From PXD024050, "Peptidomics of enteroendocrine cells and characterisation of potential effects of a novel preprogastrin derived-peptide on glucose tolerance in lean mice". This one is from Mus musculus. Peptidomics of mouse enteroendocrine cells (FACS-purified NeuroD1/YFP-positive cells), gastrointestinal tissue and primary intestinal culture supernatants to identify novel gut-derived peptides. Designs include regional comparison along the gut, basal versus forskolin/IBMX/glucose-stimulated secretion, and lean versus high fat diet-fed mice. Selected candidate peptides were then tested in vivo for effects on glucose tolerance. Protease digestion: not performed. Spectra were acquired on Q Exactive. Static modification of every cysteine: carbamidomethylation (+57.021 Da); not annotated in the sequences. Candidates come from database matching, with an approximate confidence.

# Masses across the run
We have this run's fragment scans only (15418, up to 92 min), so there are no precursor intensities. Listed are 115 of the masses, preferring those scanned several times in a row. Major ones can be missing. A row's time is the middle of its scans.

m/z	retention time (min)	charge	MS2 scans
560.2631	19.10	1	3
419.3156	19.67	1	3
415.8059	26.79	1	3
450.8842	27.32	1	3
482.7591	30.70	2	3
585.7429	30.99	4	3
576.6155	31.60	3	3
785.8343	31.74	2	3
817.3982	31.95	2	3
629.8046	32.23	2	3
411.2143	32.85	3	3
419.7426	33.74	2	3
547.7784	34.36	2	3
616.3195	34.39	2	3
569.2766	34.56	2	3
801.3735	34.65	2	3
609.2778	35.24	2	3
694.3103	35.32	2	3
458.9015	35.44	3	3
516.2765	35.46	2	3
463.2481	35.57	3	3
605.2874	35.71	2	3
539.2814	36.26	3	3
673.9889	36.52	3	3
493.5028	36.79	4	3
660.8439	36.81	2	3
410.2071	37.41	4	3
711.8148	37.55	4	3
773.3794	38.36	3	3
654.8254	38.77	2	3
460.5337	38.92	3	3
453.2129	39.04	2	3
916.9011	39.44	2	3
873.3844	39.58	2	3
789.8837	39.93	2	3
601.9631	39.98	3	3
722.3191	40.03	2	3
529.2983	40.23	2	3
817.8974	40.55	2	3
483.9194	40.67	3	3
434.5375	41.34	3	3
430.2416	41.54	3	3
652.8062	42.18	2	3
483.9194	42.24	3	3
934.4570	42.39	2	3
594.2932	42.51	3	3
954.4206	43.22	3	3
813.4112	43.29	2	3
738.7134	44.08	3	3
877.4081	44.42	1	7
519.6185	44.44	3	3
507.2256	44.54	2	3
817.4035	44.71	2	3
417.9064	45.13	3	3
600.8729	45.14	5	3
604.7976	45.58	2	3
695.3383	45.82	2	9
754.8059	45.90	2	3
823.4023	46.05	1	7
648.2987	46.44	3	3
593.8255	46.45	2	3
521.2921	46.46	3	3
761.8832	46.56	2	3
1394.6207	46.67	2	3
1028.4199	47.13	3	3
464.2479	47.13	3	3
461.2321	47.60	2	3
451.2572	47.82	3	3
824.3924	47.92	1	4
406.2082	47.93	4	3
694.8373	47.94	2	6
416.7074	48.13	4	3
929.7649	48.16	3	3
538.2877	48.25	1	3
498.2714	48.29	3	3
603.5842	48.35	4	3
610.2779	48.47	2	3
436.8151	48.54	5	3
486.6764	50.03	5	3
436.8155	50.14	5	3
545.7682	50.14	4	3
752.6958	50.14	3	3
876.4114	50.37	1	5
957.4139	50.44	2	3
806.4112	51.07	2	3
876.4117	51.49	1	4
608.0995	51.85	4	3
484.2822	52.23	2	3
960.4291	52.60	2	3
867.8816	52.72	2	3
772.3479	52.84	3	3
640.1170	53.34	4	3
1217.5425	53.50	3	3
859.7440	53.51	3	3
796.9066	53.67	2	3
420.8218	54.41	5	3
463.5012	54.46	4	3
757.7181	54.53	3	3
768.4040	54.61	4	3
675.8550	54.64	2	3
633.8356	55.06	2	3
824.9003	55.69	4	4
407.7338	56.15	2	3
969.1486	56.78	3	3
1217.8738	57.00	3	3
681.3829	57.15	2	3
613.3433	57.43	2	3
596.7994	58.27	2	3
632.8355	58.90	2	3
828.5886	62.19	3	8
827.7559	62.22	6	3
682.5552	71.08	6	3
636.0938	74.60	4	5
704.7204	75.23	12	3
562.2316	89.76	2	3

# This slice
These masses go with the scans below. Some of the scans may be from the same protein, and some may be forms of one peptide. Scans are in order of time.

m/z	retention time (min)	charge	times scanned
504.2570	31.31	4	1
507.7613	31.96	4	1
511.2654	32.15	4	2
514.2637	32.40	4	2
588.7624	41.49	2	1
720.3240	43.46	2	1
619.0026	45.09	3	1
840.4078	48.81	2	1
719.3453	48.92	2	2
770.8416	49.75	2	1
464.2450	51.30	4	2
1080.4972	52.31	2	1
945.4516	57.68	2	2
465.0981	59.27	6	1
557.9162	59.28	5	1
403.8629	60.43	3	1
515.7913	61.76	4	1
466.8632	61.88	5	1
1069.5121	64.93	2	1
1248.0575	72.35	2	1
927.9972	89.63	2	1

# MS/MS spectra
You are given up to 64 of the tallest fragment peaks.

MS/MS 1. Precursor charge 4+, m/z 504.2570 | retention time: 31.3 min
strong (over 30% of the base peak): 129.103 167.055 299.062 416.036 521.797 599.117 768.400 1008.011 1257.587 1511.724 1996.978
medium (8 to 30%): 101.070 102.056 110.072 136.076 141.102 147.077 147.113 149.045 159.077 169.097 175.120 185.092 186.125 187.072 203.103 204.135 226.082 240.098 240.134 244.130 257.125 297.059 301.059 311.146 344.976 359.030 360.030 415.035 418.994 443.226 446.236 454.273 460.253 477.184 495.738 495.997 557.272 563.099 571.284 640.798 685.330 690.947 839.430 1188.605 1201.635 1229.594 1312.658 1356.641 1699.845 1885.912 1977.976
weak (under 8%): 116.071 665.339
ID: KGEGAQNQGKKGEGAQNQGK
Est. probability: 0.99
Ions assigned: y1 (147.113); y2 (204.135); y4 (446.236); y12 (1201.635); y13^2 (665.339); y17 (1699.845); y19 (1885.912); b2 (186.125); b5 (443.226); b6 (571.284); b7 (685.330); b13 (1312.658); y1-18 (129.103); y5-17 (557.272); b2-17 (169.097); imm. Q (101.070); imm. E (102.056)

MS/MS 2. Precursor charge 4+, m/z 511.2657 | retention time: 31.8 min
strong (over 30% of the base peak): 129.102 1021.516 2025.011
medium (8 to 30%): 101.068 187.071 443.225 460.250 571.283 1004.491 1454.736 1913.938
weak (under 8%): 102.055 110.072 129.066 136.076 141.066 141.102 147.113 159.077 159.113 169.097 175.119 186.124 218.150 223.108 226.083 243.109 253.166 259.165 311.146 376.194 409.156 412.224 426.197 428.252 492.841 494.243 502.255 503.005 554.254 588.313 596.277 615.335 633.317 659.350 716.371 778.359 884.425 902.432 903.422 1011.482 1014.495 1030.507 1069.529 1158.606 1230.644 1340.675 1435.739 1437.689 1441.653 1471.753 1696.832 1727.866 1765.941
ID: KGEGAQNQAKKGEGAQNQAK
Est. probability: 0.99
Ions assigned: y1 (147.113); y2 (218.150); y4 (460.250); y5 (588.313); y6 (659.350); y7 (716.371); y9 (902.432); y12^2 (615.335); y14 (1471.753); y17 (1727.866); y19 (1913.938); b2 (186.124); b5 (443.225); b6 (571.283); b9 (884.425); b15 (1454.736); b17 (1696.832); y1-18 (129.102); y13-17 (1340.675); b2-17 (169.097); b5-17 (426.197); b6-17 (554.254); b15-17 (1437.689); precursor^2 (1021.516); imm. E (102.055)

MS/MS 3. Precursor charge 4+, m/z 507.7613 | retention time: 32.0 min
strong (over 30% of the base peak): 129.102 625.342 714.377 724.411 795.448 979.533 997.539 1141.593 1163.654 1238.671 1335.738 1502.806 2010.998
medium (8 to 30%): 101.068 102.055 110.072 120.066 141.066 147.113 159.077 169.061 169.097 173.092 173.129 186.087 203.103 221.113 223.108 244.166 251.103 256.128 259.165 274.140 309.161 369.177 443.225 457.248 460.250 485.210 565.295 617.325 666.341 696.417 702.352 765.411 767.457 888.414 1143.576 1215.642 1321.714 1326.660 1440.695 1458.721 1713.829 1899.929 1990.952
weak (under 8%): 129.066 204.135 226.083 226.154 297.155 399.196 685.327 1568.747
ID: KGEGAQNQAKKGEGGQNQAK
Est. probability: 0.80
Next best: KGEGAQNQAKKGEGAQNQGK - 0.10
Ions assigned (top candidate): y1 (147.113); y4 (460.250); y7 (702.352); y9 (888.414); y12 (1215.642); y17 (1713.829); y19 (1899.929); b5 (443.225); b7 (685.327); b13 (1326.660); b15 (1440.695); b16 (1568.747); y1-18 (129.102); b2-17 (169.097); b3-18 (297.155); imm. E (102.055)

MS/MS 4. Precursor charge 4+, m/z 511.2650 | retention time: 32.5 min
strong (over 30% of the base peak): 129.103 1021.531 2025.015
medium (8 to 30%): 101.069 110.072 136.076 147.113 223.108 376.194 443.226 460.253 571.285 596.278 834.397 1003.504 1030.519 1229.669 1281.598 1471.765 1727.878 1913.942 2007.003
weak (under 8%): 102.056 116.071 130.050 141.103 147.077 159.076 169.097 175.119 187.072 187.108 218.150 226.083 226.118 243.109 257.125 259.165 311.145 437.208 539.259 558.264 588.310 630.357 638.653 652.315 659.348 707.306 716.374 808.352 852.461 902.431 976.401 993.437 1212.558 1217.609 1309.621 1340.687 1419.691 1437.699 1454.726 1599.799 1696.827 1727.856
The same precursor as scan 2. Recurring here: scan 2's y4, y5, y6, y7, y9, y14, y17 and y19.
ID: KGEGAQNQAKKGEGAQNQAK
Est. probability: 0.99
Ions assigned: y1 (147.113); y2 (218.150); y4 (460.253); y5 (588.310); y6 (659.348); y7 (716.374); y9 (902.431); y10 (1030.519); y12 (1229.669); y14 (1471.765); y15 (1599.799); y17 (1727.878); y19 (1913.942); y19^3 (638.653); b5 (443.226); b6 (571.285); b15 (1454.726); b17 (1696.827); y1-18 (129.103); y13-17 (1340.687); b2-17 (169.097); b15-17 (1437.699); internal GAQ (257.125); imm. E (102.056)

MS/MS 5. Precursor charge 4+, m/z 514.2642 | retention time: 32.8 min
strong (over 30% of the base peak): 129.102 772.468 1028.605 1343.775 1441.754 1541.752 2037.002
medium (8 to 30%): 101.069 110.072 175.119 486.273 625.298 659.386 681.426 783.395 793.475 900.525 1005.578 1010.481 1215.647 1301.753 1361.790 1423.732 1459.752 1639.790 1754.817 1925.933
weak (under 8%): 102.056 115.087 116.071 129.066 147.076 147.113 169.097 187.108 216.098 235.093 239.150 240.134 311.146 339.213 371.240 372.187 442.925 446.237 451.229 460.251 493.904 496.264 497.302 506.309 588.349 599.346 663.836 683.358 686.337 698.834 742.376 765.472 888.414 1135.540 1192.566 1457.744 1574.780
ID: KGEGPQNQAKKGEGAQNQGK
Est. probability: 0.90
Ions assigned: y1 (147.113); y4 (446.237); y9 (888.414); y12 (1215.647); y14 (1457.744); y19 (1925.933); b4 (372.187); y1-18 (129.102); y2-17 (187.108); y13-17^2 (663.836); b2-17 (169.097); b5-18 (451.229); imm. E (102.056)

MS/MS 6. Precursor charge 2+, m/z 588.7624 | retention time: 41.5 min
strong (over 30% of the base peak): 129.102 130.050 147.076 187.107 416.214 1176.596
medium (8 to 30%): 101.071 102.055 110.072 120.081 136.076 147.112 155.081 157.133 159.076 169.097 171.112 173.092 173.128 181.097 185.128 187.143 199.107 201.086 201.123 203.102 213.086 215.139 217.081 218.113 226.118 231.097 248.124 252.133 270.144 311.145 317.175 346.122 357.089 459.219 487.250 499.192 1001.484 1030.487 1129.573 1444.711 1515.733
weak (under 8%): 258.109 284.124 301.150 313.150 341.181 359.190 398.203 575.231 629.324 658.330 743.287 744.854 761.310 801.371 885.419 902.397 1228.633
ID: TEDWSAAPTAQ
Est. probability: 0.99
Ions assigned: y1 (147.076); y2 (218.113); y4 (416.214); y5 (487.250); b2 (231.097); b3 (346.122); b7 (761.310); y1-17 (130.050); y2-17 (201.086); y3-18 (301.150); y4-18 (398.203); b2-18 (213.086); a2 (203.102); internal APT-18 (252.133); internal APT (270.144); internal AAPT (341.181); imm. Q (101.071); imm. E (102.055)

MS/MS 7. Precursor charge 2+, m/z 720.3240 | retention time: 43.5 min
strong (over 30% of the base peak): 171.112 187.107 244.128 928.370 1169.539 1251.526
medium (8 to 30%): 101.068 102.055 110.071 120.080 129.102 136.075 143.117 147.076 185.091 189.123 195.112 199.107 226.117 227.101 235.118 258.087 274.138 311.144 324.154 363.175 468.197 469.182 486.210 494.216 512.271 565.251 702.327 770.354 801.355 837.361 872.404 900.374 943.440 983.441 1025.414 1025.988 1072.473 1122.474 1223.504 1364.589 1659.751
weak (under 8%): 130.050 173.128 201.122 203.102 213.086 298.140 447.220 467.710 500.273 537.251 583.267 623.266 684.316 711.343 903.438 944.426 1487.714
ID: RPPQECCPPELG
Est. probability: 0.90
Ions assigned: y2 (189.123); y5 (512.271); b7 (928.370); b8 (1025.414); b9 (1122.474); b10 (1251.526); b11 (1364.589); y2-18 (171.112); a7 (900.374); imm. E (102.055)

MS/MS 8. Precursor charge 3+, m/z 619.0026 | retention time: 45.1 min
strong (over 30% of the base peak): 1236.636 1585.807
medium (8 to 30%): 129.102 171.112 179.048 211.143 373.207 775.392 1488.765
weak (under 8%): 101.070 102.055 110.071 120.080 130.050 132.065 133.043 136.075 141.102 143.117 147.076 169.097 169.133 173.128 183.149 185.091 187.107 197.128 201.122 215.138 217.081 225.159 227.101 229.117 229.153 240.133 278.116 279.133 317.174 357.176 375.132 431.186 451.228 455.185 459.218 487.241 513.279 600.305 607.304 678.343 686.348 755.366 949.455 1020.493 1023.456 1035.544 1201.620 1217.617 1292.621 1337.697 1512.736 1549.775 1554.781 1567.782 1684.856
ID: VAVPPVGSKASSPATSSQGK
Est. probability: 0.90
Ions assigned: y6 (607.304); y7 (678.343); y8 (775.392); y10 (949.455); y11 (1020.493); y14 (1292.621); y16 (1488.765); y17 (1585.807); y18 (1684.856); b2 (171.112); y1-18 (129.102); y2-17 (187.107); y13-18 (1217.617); y17-18 (1567.782); a2 (143.117); internal PA-28 (141.102); internal PA (169.097); internal VP-28 (169.133); internal SP (185.091); internal VP (197.128); internal SPAT (357.176); imm. Q (101.070)

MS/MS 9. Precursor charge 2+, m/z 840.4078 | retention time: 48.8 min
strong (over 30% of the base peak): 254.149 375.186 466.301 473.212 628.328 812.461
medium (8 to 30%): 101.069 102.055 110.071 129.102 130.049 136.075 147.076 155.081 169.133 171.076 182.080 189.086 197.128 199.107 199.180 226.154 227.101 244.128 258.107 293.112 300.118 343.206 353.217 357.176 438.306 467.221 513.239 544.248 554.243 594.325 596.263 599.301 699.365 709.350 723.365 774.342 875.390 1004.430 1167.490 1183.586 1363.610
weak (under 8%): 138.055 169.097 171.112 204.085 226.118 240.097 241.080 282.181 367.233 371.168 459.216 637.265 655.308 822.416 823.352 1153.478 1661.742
ID: IIQATDADEPFTGSSK
Est. probability: 0.60
Ions assigned: y7 (723.365); y11 (1153.478); y1-18 (129.102); b11-18 (1183.586); a2 (199.180); imm. E (102.055)
Likely interfering peptide: TSEPVYETTEAPGHY/2 at m/z 840.87, with y1 (182.080); b2 (189.086); y4 (473.212); y5 (544.248); y7 (774.342); y8 (875.390); y9 (1004.430); y10 (1167.490); y12 (1363.610)

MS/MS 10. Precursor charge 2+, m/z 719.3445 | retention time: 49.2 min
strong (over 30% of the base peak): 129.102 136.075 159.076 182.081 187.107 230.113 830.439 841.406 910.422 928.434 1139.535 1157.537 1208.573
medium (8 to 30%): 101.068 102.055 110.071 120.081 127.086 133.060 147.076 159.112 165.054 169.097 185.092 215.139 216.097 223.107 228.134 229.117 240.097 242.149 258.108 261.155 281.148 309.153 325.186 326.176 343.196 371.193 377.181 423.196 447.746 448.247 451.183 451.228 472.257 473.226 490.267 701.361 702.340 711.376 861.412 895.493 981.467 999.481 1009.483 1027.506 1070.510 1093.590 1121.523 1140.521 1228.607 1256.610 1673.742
ID: SAAPLDRETESVY
Est. probability: 0.99
Ions assigned: y1 (182.081); y2 (281.148); y10 (1208.573); b2 (159.076); b3 (230.113); b7 (711.376); b10 (1070.510); b11 (1157.537); b12 (1256.610); b4-18 (309.153); b11-18 (1139.535); b11-17 (1140.521); a12 (1228.607); imm. E (102.055); imm. Y (136.075)

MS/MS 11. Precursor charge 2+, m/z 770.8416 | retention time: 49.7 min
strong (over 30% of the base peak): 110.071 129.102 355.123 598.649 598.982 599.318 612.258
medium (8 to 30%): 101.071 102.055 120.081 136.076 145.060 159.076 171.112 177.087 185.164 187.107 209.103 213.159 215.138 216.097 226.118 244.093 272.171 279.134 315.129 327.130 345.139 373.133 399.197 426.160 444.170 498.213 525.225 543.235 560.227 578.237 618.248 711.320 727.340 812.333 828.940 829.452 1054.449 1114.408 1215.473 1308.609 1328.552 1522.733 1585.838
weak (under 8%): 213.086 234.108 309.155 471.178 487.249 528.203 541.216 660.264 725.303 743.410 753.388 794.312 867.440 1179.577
ID: EDQAVSVSFGGTEGSA
Est. probability: 0.99
Ions assigned: y2 (177.087); y3 (234.108); y7 (578.237); y8 (725.303); y9 (812.333); b3 (373.133); b4 (444.170); b5 (543.235); y2-18 (159.076); y3-18 (216.097); y7-18 (560.227); y9-18 (794.312); b3-18 (355.123); b4-18 (426.160); b5-18 (525.225); b6-18 (612.258); b7-18 (711.320); a1 (102.055); a3 (345.139); internal DQA (315.129); imm. Q (101.071); imm. F (120.081)

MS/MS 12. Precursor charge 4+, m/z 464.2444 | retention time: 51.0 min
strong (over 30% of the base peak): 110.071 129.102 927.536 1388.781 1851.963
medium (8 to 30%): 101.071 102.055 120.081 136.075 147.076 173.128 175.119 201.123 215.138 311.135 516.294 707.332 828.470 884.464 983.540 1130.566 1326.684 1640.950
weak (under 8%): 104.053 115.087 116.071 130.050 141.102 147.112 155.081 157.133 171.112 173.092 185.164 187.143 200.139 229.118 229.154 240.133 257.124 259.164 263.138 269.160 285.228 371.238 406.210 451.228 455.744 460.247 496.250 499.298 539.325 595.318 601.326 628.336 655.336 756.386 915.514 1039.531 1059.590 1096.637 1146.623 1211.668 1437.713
ID: AKEAQDDLVKTKEELH
Est. probability: 0.90
Ions assigned: y2 (269.160); y5 (655.336); y6 (756.386); y8 (983.540); y9 (1096.637); y10 (1211.668); y11 (1326.684); b2 (200.139); y12-17 (1437.713); imm. Q (101.071); imm. E (102.055); imm. H (110.071)

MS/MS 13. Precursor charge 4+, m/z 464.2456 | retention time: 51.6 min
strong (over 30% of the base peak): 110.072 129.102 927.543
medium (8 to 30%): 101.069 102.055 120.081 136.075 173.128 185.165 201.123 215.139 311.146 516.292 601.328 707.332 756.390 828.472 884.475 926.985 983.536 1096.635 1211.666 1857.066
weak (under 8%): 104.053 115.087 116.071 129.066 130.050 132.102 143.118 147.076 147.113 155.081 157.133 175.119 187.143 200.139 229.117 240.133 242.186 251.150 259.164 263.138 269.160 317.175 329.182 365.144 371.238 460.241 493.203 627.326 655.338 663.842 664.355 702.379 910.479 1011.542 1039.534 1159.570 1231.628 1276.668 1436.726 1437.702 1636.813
The same precursor as scan 12. Shared peaks include scan 12's b2, y2, y5, y6, y8, y9 and y10.
ID: AKEAQDDLVKTKEELH
Est. probability: 0.99
Ions assigned: y2 (269.160); y5 (655.338); y6 (756.390); y7 (884.475); y8 (983.536); y9 (1096.635); y10 (1211.666); y11^2 (663.842); b2 (200.139); b3 (329.182); b12^2 (664.355); y2-18 (251.150); y12-18 (1436.726); y12-17 (1437.702); y14-18 (1636.813); imm. E (102.055); imm. H (110.072)

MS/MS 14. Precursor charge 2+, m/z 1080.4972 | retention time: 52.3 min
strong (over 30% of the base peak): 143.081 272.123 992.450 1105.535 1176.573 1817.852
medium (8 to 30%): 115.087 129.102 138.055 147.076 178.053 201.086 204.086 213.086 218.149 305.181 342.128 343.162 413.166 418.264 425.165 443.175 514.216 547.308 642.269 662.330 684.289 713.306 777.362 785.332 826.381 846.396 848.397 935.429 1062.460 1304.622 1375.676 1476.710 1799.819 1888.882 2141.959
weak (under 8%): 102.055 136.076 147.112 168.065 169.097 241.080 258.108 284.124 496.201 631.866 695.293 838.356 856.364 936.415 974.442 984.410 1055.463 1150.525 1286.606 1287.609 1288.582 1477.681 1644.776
ID: AAEAPDETAQALGSADDELSAK
Est. probability: 0.99
Ions assigned: y1 (147.112); y2 (218.149); y3 (305.181); y4 (418.264); y5 (547.308); y6 (662.330); y7 (777.362); y8 (848.397); y9 (935.429); y10 (992.450); y11 (1105.535); y12 (1176.573); y13 (1304.622); y14 (1375.676); y15 (1476.710); y18 (1817.852); y19 (1888.882); b2 (143.081); b3 (272.123); b4 (343.162); b7 (684.289); b8 (785.332); b9 (856.364); b11 (1055.463); y1-18 (129.102); y10-18 (974.442); y13-17 (1287.609); y18-18 (1799.819); b9-18 (838.356); b12-18 (1150.525); a2 (115.087); internal AP (169.097); internal AE (201.086); internal PD (213.086); internal APD (284.124); internal PDE (342.128); internal EAPD (413.166); internal PDET (443.175); internal PDETA (514.216); internal PDETAQ (642.269); imm. E (102.055)

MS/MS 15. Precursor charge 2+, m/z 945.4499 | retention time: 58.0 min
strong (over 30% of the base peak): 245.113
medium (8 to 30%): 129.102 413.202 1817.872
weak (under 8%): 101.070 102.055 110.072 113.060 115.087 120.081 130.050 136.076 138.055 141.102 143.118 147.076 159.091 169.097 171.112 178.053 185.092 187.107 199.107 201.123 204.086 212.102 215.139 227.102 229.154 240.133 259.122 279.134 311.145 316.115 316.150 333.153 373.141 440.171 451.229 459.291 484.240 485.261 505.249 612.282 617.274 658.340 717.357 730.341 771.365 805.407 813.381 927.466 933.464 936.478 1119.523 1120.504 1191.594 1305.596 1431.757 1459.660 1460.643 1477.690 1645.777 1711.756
ID: AVTKEEFQGEWTAPAPE
Est. probability: 0.99
Ions assigned: y2 (245.113); y3 (316.150); y4 (413.202); y5 (484.240); y7 (771.365); b2 (171.112); b6 (658.340); b7 (805.407); b8 (933.464); b10 (1119.523); b13 (1477.690); b15 (1645.777); y1-18 (130.050); y2-18 (227.102); b13-18^2 (730.341); a2 (143.118); internal AP-28 (141.102); internal AP (169.097); internal VT (201.123); internal APA (240.133); internal FQG (333.153); imm. Q (101.070); imm. E (102.055); imm. F (120.081); imm. W (159.091)

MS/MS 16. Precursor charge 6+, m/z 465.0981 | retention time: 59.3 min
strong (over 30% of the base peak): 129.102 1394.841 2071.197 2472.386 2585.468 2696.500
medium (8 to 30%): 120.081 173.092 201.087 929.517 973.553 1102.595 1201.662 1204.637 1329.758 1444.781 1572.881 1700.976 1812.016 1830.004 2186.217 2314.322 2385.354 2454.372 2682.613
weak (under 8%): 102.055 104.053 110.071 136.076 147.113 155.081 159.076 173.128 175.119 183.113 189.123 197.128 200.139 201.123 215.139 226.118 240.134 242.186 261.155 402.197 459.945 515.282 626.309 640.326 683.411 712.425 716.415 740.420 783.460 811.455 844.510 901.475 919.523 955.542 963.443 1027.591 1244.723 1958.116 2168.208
ID: AELSAKDLKEKKDKVEEKAGRKER
Est. probability: 0.99
Ions assigned: y1 (175.119); y6 (716.415); y7 (844.510); y8 (973.553); y9 (1102.595); y10 (1201.662); y11 (1329.758); y12 (1444.781); y13 (1572.881); y14 (1700.976); y15 (1830.004); y16 (1958.116); y17 (2071.197); y18 (2186.217); y19 (2314.322); y20 (2385.354); y21 (2472.386); y22 (2585.468); b2 (201.087); y8-18 (955.542); y15-18 (1812.016); y17-17^2 (1027.591); y18-18 (2168.208); y21-18 (2454.372); y23-18 (2696.500); a2 (173.092); internal SA (159.076); internal LS-28 (173.128); internal LS-18 (183.113); internal AK (200.139); internal LS (201.123); internal LK (242.186); internal SAKD (402.197); imm. E (102.055)

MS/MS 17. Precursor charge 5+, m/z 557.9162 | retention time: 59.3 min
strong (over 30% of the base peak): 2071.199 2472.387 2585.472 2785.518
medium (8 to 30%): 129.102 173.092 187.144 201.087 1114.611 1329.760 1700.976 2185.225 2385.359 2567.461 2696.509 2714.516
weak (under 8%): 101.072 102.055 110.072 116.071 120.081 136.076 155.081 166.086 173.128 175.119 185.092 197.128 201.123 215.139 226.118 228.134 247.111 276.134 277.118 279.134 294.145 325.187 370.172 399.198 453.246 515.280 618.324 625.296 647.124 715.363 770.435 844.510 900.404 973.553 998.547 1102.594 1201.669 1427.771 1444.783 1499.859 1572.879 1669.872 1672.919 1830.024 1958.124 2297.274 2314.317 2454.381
The same neutral mass as scan 16, at another charge and at about the same time. The peaks in common include scan 16's y14, y15, y16, y17, y19, y20, y21 and y22.
ID: AELSAKDLKEKKDKVEEKAGRKER
Est. probability: 0.99
Ions assigned: y1 (175.119); y7 (844.510); y8 (973.553); y8^3 (325.187); y9 (1102.594); y10 (1201.669); y11 (1329.760); y12 (1444.783); y13 (1572.879); y14 (1700.976); y15 (1830.024); y16 (1958.124); y17 (2071.199); y19 (2314.317); y20 (2385.359); y21 (2472.387); y22 (2585.472); y23 (2714.516); b2 (201.087); b7 (715.363); y12-17 (1427.771); y19-17 (2297.274); y21-18 (2454.381); y22-18 (2567.461); y23-18 (2696.509); a2 (173.092); internal LS-28 (173.128); internal LS (201.123); imm. E (102.055)

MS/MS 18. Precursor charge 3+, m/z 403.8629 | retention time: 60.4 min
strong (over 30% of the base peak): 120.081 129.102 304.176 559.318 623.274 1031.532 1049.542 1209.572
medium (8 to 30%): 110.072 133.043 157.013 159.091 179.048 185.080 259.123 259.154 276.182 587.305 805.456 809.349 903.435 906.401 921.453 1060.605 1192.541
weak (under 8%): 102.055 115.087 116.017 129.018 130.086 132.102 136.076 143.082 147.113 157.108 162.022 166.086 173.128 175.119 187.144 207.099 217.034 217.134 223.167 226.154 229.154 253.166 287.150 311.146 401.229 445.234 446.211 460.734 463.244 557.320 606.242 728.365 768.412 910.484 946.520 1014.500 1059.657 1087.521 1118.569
ID: RFPWCRKC
Est. probability: 0.99
Ions assigned: y1 (179.048); y3 (463.244); y4 (623.274); y5 (809.349); y6 (906.401); b2 (304.176); b3 (401.229); b4 (587.305); b6 (903.435); b7 (1031.532); y3-18 (445.234); y4-17 (606.242); b2-17 (287.150); b7-17 (1014.500); a2 (276.182); precursor (1209.572); internal PWCRK (728.365); imm. F (120.081); imm. C(cam) (133.043); imm. W (159.091)

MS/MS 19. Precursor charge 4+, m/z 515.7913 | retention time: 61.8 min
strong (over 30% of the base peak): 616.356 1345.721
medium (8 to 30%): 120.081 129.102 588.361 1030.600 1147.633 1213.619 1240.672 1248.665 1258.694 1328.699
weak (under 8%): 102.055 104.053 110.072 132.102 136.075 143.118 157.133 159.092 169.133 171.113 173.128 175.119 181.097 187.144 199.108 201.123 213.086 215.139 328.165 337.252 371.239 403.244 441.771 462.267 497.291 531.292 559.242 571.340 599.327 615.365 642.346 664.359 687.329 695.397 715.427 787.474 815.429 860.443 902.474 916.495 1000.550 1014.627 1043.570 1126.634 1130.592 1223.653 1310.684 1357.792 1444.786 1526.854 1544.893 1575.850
ID: RFVNVVPTFGKKKGPNANS
Est. probability: 0.99
Ions assigned: y6 (559.242); y7 (687.329); y8 (815.429); y10 (1000.550); y11 (1147.633); y12 (1248.665); y13 (1345.721); y14 (1444.786); b3 (403.244); b5 (616.356); b6 (715.427); y11-17 (1130.592); y13-17 (1328.699); y13-18^2 (664.359); b5-17 (599.327); b9-17 (1043.570); a5 (588.361); internal PT-28 (171.113); internal PT-18 (181.097); internal PT (199.108); internal PTFGK (531.292); imm. F (120.081)

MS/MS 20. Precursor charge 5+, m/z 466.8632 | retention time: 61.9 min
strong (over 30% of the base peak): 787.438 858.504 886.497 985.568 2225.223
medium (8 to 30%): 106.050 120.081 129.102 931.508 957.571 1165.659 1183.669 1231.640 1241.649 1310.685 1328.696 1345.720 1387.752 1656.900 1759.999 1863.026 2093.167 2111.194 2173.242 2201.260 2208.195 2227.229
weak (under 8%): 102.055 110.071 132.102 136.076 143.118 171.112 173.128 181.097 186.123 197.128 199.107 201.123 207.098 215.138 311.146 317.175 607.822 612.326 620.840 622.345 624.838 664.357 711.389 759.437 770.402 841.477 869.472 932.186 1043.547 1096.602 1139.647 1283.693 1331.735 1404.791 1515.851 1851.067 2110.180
Relative to scan 19, the neutral mass is about 270.14 Da heavier. Shared peaks include scan 19's y13. Moved by the same mass: scan 19's b5 to 886.497 (b7 here), b6 to 985.568 (b8 here).
ID: NRRFVNVVPTFGKKKGPNANS
Est. probability: 0.90
Ions assigned: y1 (106.050); y12^2 (624.838); y13 (1345.720); b6 (787.438); b7 (886.497); b8 (985.568); b10 (1183.669); b12 (1387.752); b13 (1515.851); b19 (2111.194); b20 (2225.223); y12-17 (1231.640); y13-17 (1328.696); y13-18^2 (664.357); b6-17 (770.402); b7-17 (869.472); b10-18 (1165.659); b19-18 (2093.167); b20-17 (2208.195); a6 (759.437); a7 (858.504); a8 (957.571); internal PT-28 (171.112); internal PT-18 (181.097); internal GK (186.123); internal VP (197.128); internal PT (199.107); imm. F (120.081)

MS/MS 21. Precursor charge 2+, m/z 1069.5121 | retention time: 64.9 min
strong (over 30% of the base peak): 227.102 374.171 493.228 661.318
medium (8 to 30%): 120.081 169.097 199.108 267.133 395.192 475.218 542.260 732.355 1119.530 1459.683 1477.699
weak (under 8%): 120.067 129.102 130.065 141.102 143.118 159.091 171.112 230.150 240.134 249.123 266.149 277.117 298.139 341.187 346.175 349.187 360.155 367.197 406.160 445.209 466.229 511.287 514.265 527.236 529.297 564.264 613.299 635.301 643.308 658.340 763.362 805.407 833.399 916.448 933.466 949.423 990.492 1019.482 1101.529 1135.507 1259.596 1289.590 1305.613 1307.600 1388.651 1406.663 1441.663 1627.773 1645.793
Against scan 15, this peptide measures about 248.12 Da heavier. Recurring here: scan 15's b2, b6, b7, b8, b10, b13 and b15. Moved by the same mass: scan 15's y2 to 493.228 (y4 here), y3 to 564.264 (y5 here), y4 to 661.318 (y6 here), y5 to 732.355 (y7 here), y7 to 1019.482 (y9 here).
ID: AVTKEEFQGEWTAPAPEFT
Est. probability: 0.99
Ions assigned: y1 (120.067); y2 (267.133); y4 (493.228); y5 (564.264); y6 (661.318); y7 (732.355); y8 (833.399); y9 (1019.482); b2 (171.112); b5 (529.297); b6 (658.340); b7 (805.407); b8 (933.466); b9 (990.492); b10 (1119.530); b11 (1305.613); b12 (1406.663); b13 (1477.699); b15 (1645.793); y2-18 (249.123); y4-18 (475.218); y6-18 (643.308); b5-18 (511.287); b8-17 (916.448); b10-18 (1101.529); b12-18 (1388.651); b13-18 (1459.683); b15-18 (1627.773); a2 (143.118); internal AP-28 (141.102); internal AP (169.097); internal PE-28 (199.108); internal PE (227.102); internal TK (230.150); internal APA (240.134); internal PAP (266.149); internal EF (277.117); internal APE (298.139); internal PEF (374.171); internal PAPE (395.192); internal EEF (406.160); internal APEF (445.209); internal PAPEF (542.260); imm. F (120.081); imm. W (159.091)

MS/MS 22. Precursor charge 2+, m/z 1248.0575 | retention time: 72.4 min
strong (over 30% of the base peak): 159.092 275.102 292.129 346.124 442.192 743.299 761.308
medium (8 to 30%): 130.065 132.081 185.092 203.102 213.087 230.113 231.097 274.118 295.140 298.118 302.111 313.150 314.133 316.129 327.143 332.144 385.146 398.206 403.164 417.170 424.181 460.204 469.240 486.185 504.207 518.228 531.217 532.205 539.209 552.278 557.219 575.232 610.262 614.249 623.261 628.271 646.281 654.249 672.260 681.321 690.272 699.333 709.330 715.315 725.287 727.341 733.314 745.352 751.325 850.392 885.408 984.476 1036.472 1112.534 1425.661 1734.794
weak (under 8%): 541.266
Relative to scan 6, this peptide measures about 1318.59 Da heavier. Recurring here: scan 6's b2, b3 and b7. Moved by the same mass: that scan's y4 to 1734.794 (y16 here).
ID: TEDWSAAPTAQATEWVGATTEWS
Est. probability: 0.90
Ions assigned: y2 (292.129); y5 (623.261); y7 (751.325); y8 (850.392); y9 (1036.472); y16 (1734.794); b2 (231.097); b3 (346.124); b4 (532.205); b6 (690.272); b7 (761.308); y2-18 (274.118); y3-18 (403.164); y4-18 (504.207); y7-18 (733.314); b2-18 (213.087); b6-18 (672.260); b7-18 (743.299); a2 (203.102); internal SAA (230.113); internal EW-18 (298.118); internal DW (302.111); internal TTE-18 (314.133); internal EW (316.129); internal TTE (332.144); internal PTAQ (398.206); internal PTAQA (469.240); imm. W (159.092)

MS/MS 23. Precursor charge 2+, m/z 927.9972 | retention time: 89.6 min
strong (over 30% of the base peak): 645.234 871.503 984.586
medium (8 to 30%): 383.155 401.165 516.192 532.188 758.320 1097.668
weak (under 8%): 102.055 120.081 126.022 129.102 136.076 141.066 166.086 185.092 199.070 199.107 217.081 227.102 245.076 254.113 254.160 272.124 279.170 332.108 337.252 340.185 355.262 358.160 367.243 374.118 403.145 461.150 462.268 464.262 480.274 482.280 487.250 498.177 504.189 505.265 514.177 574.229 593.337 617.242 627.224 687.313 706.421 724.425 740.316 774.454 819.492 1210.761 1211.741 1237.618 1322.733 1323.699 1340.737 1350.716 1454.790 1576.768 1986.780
ID: (+42.01)-AASEDELLLPRLPELF
Est. probability: 0.99
Ions assigned: y1 (166.086); y2 (279.170); y4 (505.265); y6 (774.454); y7 (871.503); y8 (984.586); y9 (1097.668); y10 (1210.761); b2 (185.092); b3 (272.124); b4 (401.165); b5 (516.192); b6 (645.234); b7 (758.320); b12 (1350.716); y4-18 (487.250); b3-18 (254.113); b4-18 (383.155); b5-18 (498.177); b6-18 (627.224); b7-18 (740.316); a6 (617.242); a12 (1322.733); internal SE-18 (199.070); internal PE-28 (199.107); internal SE (217.081); internal PE (227.102); internal ED (245.076); internal PR (254.160); internal SED (332.108); internal LPE (340.185); internal DEL (358.160); internal LPR (367.243); internal EDE (374.118); internal ASED (403.145); internal SEDE (461.150); internal PRLPE (593.337); internal PRLPEL (706.421); imm. E (102.055); imm. F (120.081)

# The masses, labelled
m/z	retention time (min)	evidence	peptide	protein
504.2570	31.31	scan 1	KGEGAQNQGKKGEGAQNQGK	Rrbp1
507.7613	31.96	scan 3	KGEGAQNQAKKGEGGQNQAK (uncertain)	Rrbp1, if the peptide is right
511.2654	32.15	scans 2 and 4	KGEGAQNQAKKGEGAQNQAK	Rrbp1
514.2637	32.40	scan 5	KGEGPQNQAKKGEGAQNQGK	Rrbp1
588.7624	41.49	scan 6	TEDWSAAPTAQ	Rpsa
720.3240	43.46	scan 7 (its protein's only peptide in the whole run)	RPPQECCPPELG	Emilin1 (rests on one peptide)
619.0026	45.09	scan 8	VAVPPVGSKASSPATSSQGK	Rrbp1
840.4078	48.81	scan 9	IIQATDADEPFTGSSK (uncertain)	Cdh17, if the peptide is right
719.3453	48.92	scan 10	SAAPLDRETESVY	Cdh17
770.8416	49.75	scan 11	EDQAVSVSFGGTEGSA	Defa29
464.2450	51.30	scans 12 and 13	AKEAQDDLVKTKEELH	Ezr
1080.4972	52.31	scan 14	AAEAPDETAQALGSADDELSAK	Efhd2
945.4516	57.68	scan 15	AVTKEEFQGEWTAPAPE	Rpsa
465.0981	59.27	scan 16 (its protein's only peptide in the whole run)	AELSAKDLKEKKDKVEEKAGRKER	Ptms (rests on one peptide)
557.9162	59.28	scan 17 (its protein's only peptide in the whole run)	AELSAKDLKEKKDKVEEKAGRKER	Ptms (rests on one peptide)
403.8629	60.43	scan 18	RFPWCRKC	Defa29
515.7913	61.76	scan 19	RFVNVVPTFGKKKGPNANS	Fau
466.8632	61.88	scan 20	NRRFVNVVPTFGKKKGPNANS	Fau
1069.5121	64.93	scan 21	AVTKEEFQGEWTAPAPEFT	Rpsa
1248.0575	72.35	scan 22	TEDWSAAPTAQATEWVGATTEWS	Rpsa
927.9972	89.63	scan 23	(+42.01)-AASEDELLLPRLPELF	Igbp1

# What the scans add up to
- Scans 1, 2, 4, 5 and 8: 4 peptides of Ribosome-binding protein 1 (Rrbp1, Q99PL5). These scans cover residues 180-199, 220-239, 270-289 and 662-681 of its 1605 residues. Scan 3 may belong here too.
- Scans 6, 15, 21 and 22: 4 peptides of Small ribosomal subunit protein uS2 (Rpsa, P14206). These scans cover residues 221-239 and 273-295 of its 295 residues.
- Scans 11 and 18: 2 peptides of Alpha-defensin 29 (Defa29, P17533). These scans cover residues 38-53 and 61-68 of its 116 residues.
- Scans 19 and 20: 2 peptides of Ubiquitin-like FUBI-ribosomal protein eS30 fusion protein (Fau, P62862). These scans cover residues 113-133 of its 133 residues.